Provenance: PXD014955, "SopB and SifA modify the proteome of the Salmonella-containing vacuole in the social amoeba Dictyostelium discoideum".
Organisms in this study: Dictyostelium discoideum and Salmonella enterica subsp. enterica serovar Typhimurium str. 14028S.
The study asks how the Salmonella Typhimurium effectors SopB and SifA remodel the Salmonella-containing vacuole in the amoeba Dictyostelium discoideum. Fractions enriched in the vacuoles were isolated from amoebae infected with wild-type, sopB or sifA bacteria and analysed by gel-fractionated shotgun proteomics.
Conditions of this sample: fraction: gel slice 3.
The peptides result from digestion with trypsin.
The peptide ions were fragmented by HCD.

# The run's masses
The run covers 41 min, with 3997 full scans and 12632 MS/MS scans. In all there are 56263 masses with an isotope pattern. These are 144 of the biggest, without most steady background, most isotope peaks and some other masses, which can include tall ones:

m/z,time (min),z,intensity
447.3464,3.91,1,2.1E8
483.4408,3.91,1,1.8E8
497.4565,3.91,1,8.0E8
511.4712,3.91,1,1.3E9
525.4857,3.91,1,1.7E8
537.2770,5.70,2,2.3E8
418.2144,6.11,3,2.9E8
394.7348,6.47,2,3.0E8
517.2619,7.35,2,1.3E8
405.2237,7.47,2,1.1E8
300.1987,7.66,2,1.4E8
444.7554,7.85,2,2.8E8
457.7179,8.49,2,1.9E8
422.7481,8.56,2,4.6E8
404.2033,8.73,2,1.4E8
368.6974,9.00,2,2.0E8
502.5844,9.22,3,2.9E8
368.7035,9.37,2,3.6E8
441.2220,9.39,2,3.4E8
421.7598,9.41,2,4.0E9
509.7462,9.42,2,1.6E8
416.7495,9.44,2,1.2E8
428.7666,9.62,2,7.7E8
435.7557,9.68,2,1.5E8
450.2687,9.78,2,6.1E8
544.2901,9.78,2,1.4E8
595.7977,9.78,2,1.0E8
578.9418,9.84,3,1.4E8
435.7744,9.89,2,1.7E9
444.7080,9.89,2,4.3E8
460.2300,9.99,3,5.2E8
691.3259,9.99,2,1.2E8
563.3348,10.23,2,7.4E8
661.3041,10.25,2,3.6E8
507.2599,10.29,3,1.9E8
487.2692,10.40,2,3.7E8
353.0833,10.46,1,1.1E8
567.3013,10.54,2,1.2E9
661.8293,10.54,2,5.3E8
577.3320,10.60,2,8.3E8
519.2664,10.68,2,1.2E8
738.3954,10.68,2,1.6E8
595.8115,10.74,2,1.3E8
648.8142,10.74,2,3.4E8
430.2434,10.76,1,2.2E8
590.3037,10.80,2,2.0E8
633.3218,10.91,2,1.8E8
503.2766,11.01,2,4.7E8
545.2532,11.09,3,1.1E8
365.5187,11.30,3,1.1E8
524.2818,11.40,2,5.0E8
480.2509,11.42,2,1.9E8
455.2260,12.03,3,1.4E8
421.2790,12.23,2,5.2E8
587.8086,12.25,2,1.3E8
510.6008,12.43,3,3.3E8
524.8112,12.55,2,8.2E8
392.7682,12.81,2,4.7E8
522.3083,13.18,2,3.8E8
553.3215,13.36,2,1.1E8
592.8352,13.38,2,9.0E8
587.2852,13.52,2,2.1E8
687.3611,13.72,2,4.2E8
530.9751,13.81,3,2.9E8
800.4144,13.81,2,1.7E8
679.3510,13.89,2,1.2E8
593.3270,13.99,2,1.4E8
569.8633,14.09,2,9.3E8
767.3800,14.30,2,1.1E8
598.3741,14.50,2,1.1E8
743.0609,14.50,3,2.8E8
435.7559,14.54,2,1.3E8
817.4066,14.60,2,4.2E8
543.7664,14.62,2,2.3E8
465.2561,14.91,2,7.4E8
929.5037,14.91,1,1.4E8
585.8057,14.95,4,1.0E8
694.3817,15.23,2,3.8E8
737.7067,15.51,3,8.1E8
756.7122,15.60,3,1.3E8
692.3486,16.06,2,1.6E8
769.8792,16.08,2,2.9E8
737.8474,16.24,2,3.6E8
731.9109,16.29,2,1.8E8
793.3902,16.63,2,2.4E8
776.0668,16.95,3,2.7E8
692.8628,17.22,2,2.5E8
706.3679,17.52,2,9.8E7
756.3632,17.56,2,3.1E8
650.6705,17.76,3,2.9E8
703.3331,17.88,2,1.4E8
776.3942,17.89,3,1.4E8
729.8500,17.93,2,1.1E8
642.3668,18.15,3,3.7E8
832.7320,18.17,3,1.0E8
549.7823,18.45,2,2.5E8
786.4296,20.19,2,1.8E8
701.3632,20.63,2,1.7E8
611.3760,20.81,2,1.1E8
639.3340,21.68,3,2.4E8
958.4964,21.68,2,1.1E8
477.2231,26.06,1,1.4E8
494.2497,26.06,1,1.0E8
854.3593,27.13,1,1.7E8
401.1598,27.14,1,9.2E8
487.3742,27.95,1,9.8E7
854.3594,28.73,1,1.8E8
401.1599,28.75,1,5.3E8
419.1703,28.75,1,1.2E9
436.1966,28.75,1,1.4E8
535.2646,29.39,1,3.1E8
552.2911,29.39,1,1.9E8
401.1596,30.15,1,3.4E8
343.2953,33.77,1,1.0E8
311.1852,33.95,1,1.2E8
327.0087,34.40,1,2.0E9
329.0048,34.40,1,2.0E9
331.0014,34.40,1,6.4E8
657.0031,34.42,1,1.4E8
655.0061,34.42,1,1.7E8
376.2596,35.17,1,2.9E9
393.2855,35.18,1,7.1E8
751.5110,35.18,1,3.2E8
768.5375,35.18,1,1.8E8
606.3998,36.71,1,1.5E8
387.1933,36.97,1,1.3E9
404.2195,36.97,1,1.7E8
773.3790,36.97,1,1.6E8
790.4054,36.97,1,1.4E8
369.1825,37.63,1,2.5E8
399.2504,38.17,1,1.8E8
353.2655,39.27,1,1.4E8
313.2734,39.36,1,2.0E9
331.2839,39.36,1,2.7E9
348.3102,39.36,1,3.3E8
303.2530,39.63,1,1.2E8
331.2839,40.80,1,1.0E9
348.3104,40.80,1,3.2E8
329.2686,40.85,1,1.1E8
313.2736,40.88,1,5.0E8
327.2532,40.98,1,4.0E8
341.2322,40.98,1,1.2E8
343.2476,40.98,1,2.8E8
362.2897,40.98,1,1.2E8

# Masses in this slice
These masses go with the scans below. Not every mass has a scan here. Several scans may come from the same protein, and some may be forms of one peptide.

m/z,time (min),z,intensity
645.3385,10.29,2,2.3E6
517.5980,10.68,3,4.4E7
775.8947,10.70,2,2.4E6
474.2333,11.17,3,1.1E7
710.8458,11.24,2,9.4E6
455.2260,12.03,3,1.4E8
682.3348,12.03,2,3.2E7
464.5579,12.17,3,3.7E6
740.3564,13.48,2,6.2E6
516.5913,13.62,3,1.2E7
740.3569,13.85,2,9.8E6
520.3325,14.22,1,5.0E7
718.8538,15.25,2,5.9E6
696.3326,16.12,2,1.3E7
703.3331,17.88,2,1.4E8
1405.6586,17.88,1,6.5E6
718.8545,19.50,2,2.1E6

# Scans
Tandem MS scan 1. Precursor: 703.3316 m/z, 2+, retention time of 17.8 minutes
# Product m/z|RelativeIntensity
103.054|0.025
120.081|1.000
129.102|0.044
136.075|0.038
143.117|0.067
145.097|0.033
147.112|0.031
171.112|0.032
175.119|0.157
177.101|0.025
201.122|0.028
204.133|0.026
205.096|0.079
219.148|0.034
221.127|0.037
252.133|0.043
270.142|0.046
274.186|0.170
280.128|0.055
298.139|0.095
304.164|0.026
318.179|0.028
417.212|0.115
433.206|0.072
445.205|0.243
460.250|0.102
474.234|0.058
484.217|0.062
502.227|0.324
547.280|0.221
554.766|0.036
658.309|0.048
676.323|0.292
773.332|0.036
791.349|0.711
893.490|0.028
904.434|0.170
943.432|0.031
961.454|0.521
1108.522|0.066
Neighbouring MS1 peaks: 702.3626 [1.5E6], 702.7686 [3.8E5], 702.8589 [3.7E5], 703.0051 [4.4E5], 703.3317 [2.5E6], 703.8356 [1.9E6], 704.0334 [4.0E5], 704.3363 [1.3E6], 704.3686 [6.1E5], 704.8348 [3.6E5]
Fragment annotation:
ion	m/z
y1 +R	175.119
y2 +V	274.186
y4 +GE	460.250
y5 +S	547.280
y6 +E	676.323
y7 +D	791.349
y8 +L	904.434
y9 +G	961.454
y10 +F	1108.522
y10++	554.766
b3 +[-17.0265]-QSV	298.139
b4 +F	445.205
b5 +G	502.227
y6-H2O	658.309
y7-H2O	773.332
b3-H2O	280.128
b5-H2O	484.217
a3	270.142
a4	417.212
a5	474.234
internal-GL-CO	143.117
internal-GL	171.112
internal-FG-CO	177.101
internal-FG	205.096
internal-VFG	304.164
internal-FGL	318.179
internal-FGLD	433.206
Imm-F	120.081
Leading candidate: [-17.0265]-QSVFGLDESGEVR
P(correct): 0.99
Protein: Major vault protein alpha (mvpA, P34118)

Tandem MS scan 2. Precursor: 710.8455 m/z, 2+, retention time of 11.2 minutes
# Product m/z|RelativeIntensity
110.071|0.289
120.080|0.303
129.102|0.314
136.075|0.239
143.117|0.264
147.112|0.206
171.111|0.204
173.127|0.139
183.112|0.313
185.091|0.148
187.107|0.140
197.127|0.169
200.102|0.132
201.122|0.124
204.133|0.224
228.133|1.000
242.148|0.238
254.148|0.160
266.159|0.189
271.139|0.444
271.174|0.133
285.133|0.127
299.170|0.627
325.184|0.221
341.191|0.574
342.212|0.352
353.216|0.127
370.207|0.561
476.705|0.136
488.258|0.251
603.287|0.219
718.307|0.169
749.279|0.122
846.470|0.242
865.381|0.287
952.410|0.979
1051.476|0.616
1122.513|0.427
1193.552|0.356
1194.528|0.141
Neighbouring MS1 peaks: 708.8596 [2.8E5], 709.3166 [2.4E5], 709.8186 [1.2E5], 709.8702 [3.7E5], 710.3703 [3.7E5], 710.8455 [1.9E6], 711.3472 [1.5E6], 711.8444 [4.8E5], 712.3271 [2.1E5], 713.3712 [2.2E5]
Fragment annotation:
ion	m/z
y1 +K	147.112
y2 +H[+57.0215]	341.191
y3 +F	488.258
y4 +D	603.287
y5 +D	718.307
y6 +F	865.381
y7 +S	952.410
y7++	476.705
y8 +V	1051.476
y9 +A	1122.513
y10 +A	1193.552
b3 +GAV	228.133
b4 +A	299.170
b5 +A	370.207
y1-H2O	129.102
a4	271.174
a5	342.212
internal-AV-CO	143.117
internal-AV	171.111
internal-VS	187.107
internal-AVA	242.148
Imm-H	110.071
Imm-F	120.080
Leading candidate: GAVAAVSFDDFH[+57.0215]K
P(correct): 0.70
Protein: Major vault protein alpha (mvpA, P34118), if the peptide is right

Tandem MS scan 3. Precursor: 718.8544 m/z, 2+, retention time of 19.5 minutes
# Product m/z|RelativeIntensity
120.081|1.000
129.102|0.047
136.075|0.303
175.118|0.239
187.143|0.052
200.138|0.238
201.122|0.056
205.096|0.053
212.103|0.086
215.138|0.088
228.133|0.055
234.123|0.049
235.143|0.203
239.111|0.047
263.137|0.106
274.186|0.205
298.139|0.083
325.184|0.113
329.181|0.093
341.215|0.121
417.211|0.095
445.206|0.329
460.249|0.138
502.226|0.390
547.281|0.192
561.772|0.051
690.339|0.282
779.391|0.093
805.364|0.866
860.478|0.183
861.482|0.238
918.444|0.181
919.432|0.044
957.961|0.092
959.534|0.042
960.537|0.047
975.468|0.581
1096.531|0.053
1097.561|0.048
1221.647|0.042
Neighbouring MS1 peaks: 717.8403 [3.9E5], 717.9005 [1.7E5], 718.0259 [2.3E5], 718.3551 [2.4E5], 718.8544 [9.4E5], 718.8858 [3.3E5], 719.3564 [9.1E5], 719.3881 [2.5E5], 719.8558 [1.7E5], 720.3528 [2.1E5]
Against scan 1, this peptide measures about 31.05 Da heavier. The peaks in common include that scan's y1, y2, y4 and y5.
Fragment annotation:
ion	m/z
y1 +R	175.118
y2 +V	274.186
y4 +GE	460.249
y5 +S	547.281
y6 +E[+14.0157]	690.339
y7 +D	805.364
y8 +L	918.444
y9 +G	975.468
y10++ +F	561.772
b3-NH3	298.139
b4-NH3	445.206
b5-NH3	502.226
internal-FG	205.096
Imm-F	120.081
Leading candidate: QSVFGLDE[+14.0157]SGEVR
P(correct): 0.90
Protein: Major vault protein alpha (mvpA, P34118)

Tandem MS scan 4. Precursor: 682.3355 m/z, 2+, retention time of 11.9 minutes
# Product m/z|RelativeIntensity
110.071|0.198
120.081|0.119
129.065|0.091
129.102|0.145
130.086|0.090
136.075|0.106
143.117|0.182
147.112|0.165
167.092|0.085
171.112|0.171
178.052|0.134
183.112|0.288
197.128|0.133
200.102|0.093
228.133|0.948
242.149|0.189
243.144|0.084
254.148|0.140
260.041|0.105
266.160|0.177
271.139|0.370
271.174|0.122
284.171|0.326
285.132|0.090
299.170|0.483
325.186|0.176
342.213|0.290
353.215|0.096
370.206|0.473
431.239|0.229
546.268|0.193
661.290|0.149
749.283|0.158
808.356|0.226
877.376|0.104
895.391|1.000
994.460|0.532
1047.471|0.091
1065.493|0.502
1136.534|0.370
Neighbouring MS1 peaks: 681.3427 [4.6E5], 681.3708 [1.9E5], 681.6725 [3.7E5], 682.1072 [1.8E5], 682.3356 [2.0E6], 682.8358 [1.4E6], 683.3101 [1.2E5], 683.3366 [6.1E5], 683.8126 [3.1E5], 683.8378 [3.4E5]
Fragment annotation:
ion	m/z
y1 +K	147.112
y2 +H	284.171
y3 +F	431.239
y4 +D	546.268
y5 +D	661.290
y6 +F	808.356
y7 +S	895.391
y8 +V	994.460
y9 +A	1065.493
y10 +A	1136.534
b2 +GA	129.065
b3 +V	228.133
b4 +A	299.170
b5 +A	370.206
y1-H2O	129.102
y1-NH3	130.086
y2-H2O	266.160
y7-H2O	877.376
a4	271.174
a5	342.213
internal-AV-CO	143.117
internal-AV	171.112
internal-AVA	242.149
internal-FH	285.132
Imm-H	110.071
Imm-F	120.081
Leading candidate: GAVAAVSFDDFHK
P(correct): 0.99
Protein: Major vault protein alpha (mvpA, P34118)

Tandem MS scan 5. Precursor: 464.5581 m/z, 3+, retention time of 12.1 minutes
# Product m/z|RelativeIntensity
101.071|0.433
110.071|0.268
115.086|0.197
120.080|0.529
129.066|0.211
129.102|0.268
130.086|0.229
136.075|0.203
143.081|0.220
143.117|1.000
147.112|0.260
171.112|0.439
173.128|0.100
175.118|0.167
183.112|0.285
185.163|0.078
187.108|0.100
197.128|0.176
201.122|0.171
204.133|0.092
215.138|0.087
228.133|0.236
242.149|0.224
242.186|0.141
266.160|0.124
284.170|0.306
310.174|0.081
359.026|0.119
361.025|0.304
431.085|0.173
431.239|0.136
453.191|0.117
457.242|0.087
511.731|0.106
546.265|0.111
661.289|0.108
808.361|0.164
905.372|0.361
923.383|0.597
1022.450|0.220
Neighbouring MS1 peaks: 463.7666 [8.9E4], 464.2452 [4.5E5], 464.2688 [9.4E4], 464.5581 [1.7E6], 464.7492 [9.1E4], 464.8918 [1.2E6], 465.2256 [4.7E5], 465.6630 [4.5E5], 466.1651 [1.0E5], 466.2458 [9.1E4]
Compared with scan 4, this peptide measures about 28.00 Da heavier. The peaks in common include scan 4's b2, b3, y1, y2, y3, y4, y5 and y6. Shifted by that mass: that scan's y7 to 923.383, y8 to 1022.450.
Fragment annotation:
ion	m/z
y1 +K	147.112
y2 +H	284.170
y3 +F	431.239
y4 +D	546.265
y5 +D	661.289
y6 +F	808.361
y7 +S[+27.9949]	923.383
y8 +V	1022.450
y8++	511.731
b2 +GA	129.066
b3 +V	228.133
y1-H2O	129.102
y1-NH3	130.086
y2-H2O	266.160
y7-H2O	905.372
y7-H2O++	453.191
a2	101.071
internal-AA-CO	115.086
internal-AA	143.081
internal-AV-CO	143.117
internal-AV	171.112
internal-AVA	242.149
Imm-H	110.071
Imm-F	120.080
Leading candidate: GAVAAVS[+27.9949]FDDFHK
P(correct): 0.90
Protein: Major vault protein alpha (mvpA, P34118)

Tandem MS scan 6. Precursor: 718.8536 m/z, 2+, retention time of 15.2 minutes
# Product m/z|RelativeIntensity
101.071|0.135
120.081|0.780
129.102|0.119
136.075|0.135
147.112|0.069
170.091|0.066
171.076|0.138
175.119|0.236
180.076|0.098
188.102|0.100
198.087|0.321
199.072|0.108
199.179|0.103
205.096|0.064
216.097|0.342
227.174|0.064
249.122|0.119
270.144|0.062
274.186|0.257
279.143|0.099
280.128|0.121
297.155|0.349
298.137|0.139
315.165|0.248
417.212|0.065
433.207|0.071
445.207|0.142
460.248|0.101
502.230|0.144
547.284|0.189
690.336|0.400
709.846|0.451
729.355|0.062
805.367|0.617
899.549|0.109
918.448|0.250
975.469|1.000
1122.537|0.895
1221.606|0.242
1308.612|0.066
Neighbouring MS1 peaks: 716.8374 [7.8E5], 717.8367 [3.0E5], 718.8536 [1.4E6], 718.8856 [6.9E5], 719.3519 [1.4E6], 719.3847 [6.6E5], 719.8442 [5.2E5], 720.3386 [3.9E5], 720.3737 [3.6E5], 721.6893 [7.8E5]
Same precursor as scan 3, but 4 min earlier. The peaks in common include scan 3's y1, y2, y4, y5, y6, y7, y8 and y9.
Fragment annotation:
ion	m/z
y1 +R	175.119
y2 +V	274.186
y4 +GE	460.248
y5 +S	547.284
y6 +E[+14.0157]	690.336
y7 +D	805.367
y8 +L	918.448
y9 +G	975.469
y10 +F	1122.537
y11 +V	1221.606
b2 +QS	216.097
b3 +V	315.165
b2-H2O	198.087
b2-NH3	199.072
b3-H2O	297.155
b3-NH3	298.137
b4-NH3	445.207
b5-NH3	502.230
b7-H2O	729.355
a1	101.071
a2	188.102
p-H2O++	709.846
internal-FG	205.096
internal-FGLD	433.207
Imm-F	120.081
Leading candidate: QSVFGLDE[+14.0157]SGEVR
P(correct): 0.90
Protein: Major vault protein alpha (mvpA, P34118)

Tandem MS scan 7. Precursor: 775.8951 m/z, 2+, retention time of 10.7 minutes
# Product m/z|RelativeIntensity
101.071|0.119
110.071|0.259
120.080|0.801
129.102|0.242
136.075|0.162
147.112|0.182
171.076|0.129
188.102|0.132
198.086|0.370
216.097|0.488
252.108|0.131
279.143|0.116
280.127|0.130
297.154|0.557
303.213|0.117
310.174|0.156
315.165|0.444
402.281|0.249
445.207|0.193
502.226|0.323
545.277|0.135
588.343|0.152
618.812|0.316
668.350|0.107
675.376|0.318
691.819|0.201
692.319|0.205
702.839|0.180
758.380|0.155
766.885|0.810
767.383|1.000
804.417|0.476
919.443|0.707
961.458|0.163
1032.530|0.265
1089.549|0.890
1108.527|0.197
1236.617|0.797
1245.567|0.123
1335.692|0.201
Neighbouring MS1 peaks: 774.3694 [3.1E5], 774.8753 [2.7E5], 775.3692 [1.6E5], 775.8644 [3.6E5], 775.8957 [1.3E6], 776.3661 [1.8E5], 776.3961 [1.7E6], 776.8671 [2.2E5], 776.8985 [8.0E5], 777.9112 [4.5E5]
Against scan 3, the neutral mass is about 114.08 Da heavier. Moved by the same mass, divided by the ion's charge: that scan's y6 to 804.417 (y7 here), y7 to 919.443 (y8 here), y8 to 1032.530 (y9 here), y9 to 1089.549 (y10 here), y10++ to 618.812 (y11++ here).
Fragment annotation:
ion	m/z
y1 +K	147.112
y2 +R	303.213
y3 +V	402.281
y5 +GE	588.343
y6 +S	675.376
y7 +E	804.417
y8 +D	919.443
y9 +L	1032.530
y10 +G	1089.549
y10++	545.277
y11 +F	1236.617
y11++	618.812
y12 +V	1335.692
y12++	668.350
b2 +QS	216.097
b3 +V	315.165
b13++	702.839
y1-H2O	129.102
b2-H2O	198.086
b3-H2O	297.154
b4-NH3	445.207
b5-NH3	502.226
a1	101.071
a2	188.102
p-H2O++	766.885
p-NH3++	767.383
Imm-F	120.080
Leading candidate: QSVFGLDESGEVRK
P(correct): 0.99
Protein: Major vault protein alpha (mvpA, P34118)

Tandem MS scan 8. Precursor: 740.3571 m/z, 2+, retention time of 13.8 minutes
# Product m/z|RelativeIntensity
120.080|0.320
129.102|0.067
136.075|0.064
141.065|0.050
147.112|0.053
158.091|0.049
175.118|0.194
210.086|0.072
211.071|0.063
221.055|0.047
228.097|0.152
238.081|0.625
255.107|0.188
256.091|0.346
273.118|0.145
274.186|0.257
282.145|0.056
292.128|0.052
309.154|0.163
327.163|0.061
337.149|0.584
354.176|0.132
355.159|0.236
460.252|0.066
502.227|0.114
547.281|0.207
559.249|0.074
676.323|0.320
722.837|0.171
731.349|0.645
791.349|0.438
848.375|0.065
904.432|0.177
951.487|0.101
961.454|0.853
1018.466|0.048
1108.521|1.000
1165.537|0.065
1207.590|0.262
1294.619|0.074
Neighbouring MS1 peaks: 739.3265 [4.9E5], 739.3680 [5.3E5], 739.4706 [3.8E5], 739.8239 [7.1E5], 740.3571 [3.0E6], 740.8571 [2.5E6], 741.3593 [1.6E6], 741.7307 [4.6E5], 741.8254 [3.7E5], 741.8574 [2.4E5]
Fragment annotation:
ion	m/z
y1 +R	175.118
y2 +V	274.186
y4 +GE	460.252
y5 +S	547.281
y6 +E	676.323
y7 +D	791.349
y8 +L	904.432
y9 +G	961.454
y10 +F	1108.521
y11 +V	1207.590
y12 +S	1294.619
b2 +[+57.0215]-QS	273.118
b2-H2O	255.107
b2-NH3	256.091
b3-H2O	354.176
b3-NH3	355.159
b4-NH3	502.227
b5-NH3	559.249
a1	158.091
p-H2O++	731.349
Imm-F	120.080
Leading candidate: [+57.0215]-QSVFGLDESGEVR
P(correct): 0.30
Protein: Major vault protein alpha (mvpA, P34118), if the peptide is right

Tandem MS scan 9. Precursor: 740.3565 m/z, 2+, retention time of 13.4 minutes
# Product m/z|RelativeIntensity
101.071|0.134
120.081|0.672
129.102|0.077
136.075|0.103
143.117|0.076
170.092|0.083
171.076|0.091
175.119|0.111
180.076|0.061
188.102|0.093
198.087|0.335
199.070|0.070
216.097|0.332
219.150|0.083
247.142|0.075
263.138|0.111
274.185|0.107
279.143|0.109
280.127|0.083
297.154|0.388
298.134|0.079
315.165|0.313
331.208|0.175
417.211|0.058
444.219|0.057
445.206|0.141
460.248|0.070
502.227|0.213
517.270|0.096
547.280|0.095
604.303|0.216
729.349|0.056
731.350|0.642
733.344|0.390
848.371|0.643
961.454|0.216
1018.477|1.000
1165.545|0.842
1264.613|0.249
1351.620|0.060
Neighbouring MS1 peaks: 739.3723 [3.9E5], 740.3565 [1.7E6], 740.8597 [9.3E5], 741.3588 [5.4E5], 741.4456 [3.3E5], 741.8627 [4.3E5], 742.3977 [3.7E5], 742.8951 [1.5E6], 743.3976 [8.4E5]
Compared with scan 3, the neutral mass is about 43.00 Da heavier. The peaks in common include scan 3's y1 and y2. Moved by the same mass: scan 3's y6 to 733.344, y7 to 848.371, y8 to 961.454, y9 to 1018.477.
Fragment annotation:
ion	m/z
y1 +R	175.119
y2 +V	274.185
y3 +E[+57.0215]	460.248
y4 +G	517.270
y5 +S	604.303
y6 +E	733.344
y7 +D	848.371
y8 +L	961.454
y9 +G	1018.477
y10 +F	1165.545
y11 +V	1264.613
b2 +QS	216.097
b3 +V	315.165
b2-H2O	198.087
b2-NH3	199.070
b3-H2O	297.154
b4-H2O	444.219
b4-NH3	445.206
b5-NH3	502.227
b7-H2O	729.349
a1	101.071
a2	188.102
p-H2O++	731.350
internal-VF-CO	219.150
internal-VF	247.142
Imm-F	120.081
Leading candidate: QSVFGLDESGE[+57.0215]VR
P(correct): 0.70
Protein: Major vault protein alpha (mvpA, P34118), if the peptide is right

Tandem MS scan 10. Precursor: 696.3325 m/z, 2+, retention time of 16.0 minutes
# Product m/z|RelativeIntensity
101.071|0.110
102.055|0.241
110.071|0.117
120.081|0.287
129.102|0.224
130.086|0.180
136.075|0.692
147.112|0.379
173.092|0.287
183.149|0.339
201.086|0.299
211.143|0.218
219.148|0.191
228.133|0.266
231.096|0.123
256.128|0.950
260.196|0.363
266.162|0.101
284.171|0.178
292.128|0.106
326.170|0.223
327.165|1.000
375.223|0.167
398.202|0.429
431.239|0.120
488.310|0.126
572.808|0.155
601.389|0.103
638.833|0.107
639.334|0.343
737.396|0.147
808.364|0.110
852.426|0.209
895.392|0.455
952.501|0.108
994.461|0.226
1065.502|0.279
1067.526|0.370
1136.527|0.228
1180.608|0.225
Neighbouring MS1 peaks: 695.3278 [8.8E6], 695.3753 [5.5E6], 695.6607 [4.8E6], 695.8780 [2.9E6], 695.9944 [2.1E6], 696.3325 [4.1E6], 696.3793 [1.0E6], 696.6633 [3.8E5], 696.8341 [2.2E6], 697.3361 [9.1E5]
Same neutral mass as scan 5, at another charge, but 4 min later. A modification may sit on another residue here, which would move the fragments between the two sites. Recurring here: that scan's y1, y2, y3 and y6.
Fragment annotation:
ion	m/z
y1 +K	147.112
y2 +H	284.171
y3 +F	431.239
y6 +FDD	808.364
y7 +S	895.392
y8 +V	994.461
y9 +A	1065.502
y10 +A	1136.527
b3 +[+27.9949]-GAV	256.128
b4 +A	327.165
b5 +A	398.202
y1-H2O	129.102
y1-NH3	130.086
y2-H2O	266.162
a3	228.133
Imm-H	110.071
Imm-F	120.081
Leading candidate: [+27.9949]-GAVAAVSFDDFHK
P(correct): 0.85
Protein: Major vault protein alpha (mvpA, P34118)

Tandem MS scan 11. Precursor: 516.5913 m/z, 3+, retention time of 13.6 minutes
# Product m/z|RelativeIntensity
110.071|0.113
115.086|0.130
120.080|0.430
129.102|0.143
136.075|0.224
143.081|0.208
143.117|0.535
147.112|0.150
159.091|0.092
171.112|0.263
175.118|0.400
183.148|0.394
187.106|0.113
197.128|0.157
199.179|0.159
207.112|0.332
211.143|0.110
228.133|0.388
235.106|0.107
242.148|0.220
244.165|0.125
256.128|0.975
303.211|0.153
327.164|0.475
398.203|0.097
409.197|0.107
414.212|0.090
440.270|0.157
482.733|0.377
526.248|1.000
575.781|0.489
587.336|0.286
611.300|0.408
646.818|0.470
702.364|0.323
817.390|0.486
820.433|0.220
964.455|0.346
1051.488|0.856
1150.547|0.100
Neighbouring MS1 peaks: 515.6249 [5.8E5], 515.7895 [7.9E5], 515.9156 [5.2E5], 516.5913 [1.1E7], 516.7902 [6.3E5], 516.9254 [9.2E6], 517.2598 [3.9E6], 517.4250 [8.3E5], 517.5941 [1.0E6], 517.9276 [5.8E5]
Against scan 5, this peptide measures about 156.10 Da heavier. Shifted by that mass: scan 5's y1 to 303.211 (y2 here), y2 to 440.270 (y3 here), y3 to 587.336 (y4 here), y4 to 702.364 (y5 here), y5 to 817.390 (y6 here).
Fragment annotation:
ion	m/z
y1 +R	175.118
y2 +K	303.211
y3 +H	440.270
y4 +F	587.336
y5 +D	702.364
y6 +D	817.390
y6++	409.197
y7 +F	964.455
y7++	482.733
y8 +S	1051.488
y8++	526.248
y9 +V	1150.547
y9++	575.781
y10++ +A	611.300
y11++ +A	646.818
b3 +[+27.9949]-GAV	256.128
b4 +A	327.164
b5 +A	398.203
a3	228.133
internal-AA-CO	115.086
internal-AA	143.081
internal-AV-CO	143.117
internal-AV	171.112
internal-VS	187.106
internal-SF-CO	207.112
internal-SF	235.106
internal-AVA	242.148
Imm-H	110.071
Imm-F	120.080
Leading candidate: [+27.9949]-GAVAAVSFDDFHKR
P(correct): 0.90
Protein: Major vault protein alpha (mvpA, P34118)

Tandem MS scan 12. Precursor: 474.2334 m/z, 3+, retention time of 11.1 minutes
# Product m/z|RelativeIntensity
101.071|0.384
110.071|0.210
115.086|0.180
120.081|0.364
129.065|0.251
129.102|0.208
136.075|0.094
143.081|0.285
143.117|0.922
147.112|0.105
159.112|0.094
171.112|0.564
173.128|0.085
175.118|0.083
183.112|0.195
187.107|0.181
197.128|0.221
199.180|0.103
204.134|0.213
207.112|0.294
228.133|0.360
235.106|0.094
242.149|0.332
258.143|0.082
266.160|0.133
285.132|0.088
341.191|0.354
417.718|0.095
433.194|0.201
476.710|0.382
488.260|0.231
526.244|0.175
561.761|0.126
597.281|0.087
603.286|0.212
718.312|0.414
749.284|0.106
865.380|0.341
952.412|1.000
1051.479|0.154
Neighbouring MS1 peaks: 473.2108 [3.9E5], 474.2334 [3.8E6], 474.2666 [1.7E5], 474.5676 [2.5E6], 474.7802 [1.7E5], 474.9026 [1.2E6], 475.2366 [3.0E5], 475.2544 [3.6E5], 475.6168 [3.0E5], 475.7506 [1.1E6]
Compared with scan 4, this peptide measures about 57.02 Da heavier. Recurring here: scan 4's b2, b3 and y1. Shifted by that mass: that scan's y2 to 341.191, y3 to 488.260, y4 to 603.286, y5 to 718.312, y6 to 865.380.
Fragment annotation:
ion	m/z
y1 +K	147.112
y2 +H[+57.0215]	341.191
y3 +F	488.260
y4 +D	603.286
y5 +D	718.312
y6 +F	865.380
y6++	433.194
y7 +S	952.412
y7++	476.710
y8 +V	1051.479
y8++	526.244
y9++ +A	561.761
y10++ +A	597.281
b2 +GA	129.065
b3 +V	228.133
y1-H2O	129.102
a2	101.071
internal-AA-CO	115.086
internal-AA	143.081
internal-AV-CO	143.117
internal-VS-CO	159.112
internal-AV	171.112
internal-VS	187.107
internal-SF-CO	207.112
internal-SF	235.106
internal-AVA	242.149
internal-AVS	258.143
Imm-H	110.071
Imm-F	120.081
Leading candidate: GAVAAVSFDDFH[+57.0215]K
P(correct): 0.60
Lower-ranked matches: GAVAAVSFDDFHK[+57.0215] [0.15]
Protein: Major vault protein alpha (mvpA, P34118), if the peptide is right

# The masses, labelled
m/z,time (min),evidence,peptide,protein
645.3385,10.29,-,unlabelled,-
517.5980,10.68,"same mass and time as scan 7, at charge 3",QSVFGLDESGEVRK,mvpA
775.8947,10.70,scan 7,QSVFGLDESGEVRK,mvpA
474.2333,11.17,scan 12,GAVAAVSFDDFH[+57.0215]K (uncertain),"mvpA, if the peptide is right"
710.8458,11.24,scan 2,GAVAAVSFDDFH[+57.0215]K (uncertain),"mvpA, if the peptide is right"
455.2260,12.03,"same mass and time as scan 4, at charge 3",GAVAAVSFDDFHK,mvpA
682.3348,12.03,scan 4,GAVAAVSFDDFHK,mvpA
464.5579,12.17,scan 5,GAVAAVS[+27.9949]FDDFHK,mvpA
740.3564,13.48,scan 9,QSVFGLDESGE[+57.0215]VR (uncertain),"mvpA, if the peptide is right"
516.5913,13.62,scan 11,[+27.9949]-GAVAAVSFDDFHKR,mvpA
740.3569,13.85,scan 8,[+57.0215]-QSVFGLDESGEVR (only a guess),"mvpA, if the peptide is right"
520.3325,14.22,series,"likely an ethoxylated polymer, in a series with steps of C2H4O",-
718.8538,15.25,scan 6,QSVFGLDE[+14.0157]SGEVR,mvpA
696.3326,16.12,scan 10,[+27.9949]-GAVAAVSFDDFHK,mvpA
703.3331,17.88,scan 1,[-17.0265]-QSVFGLDESGEVR,mvpA
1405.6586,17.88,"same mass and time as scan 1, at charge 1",[-17.0265]-QSVFGLDESGEVR,mvpA
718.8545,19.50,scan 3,QSVFGLDE[+14.0157]SGEVR,mvpA

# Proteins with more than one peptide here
- Scans 1, 3, 4, 5, 6, 7, 10 and 11: 4 peptides of Major vault protein alpha (mvpA, P34118). These scans cover residues 565-578 and 585-598 of its 843 residues. Scans 2, 8, 9 and 12 may belong here too.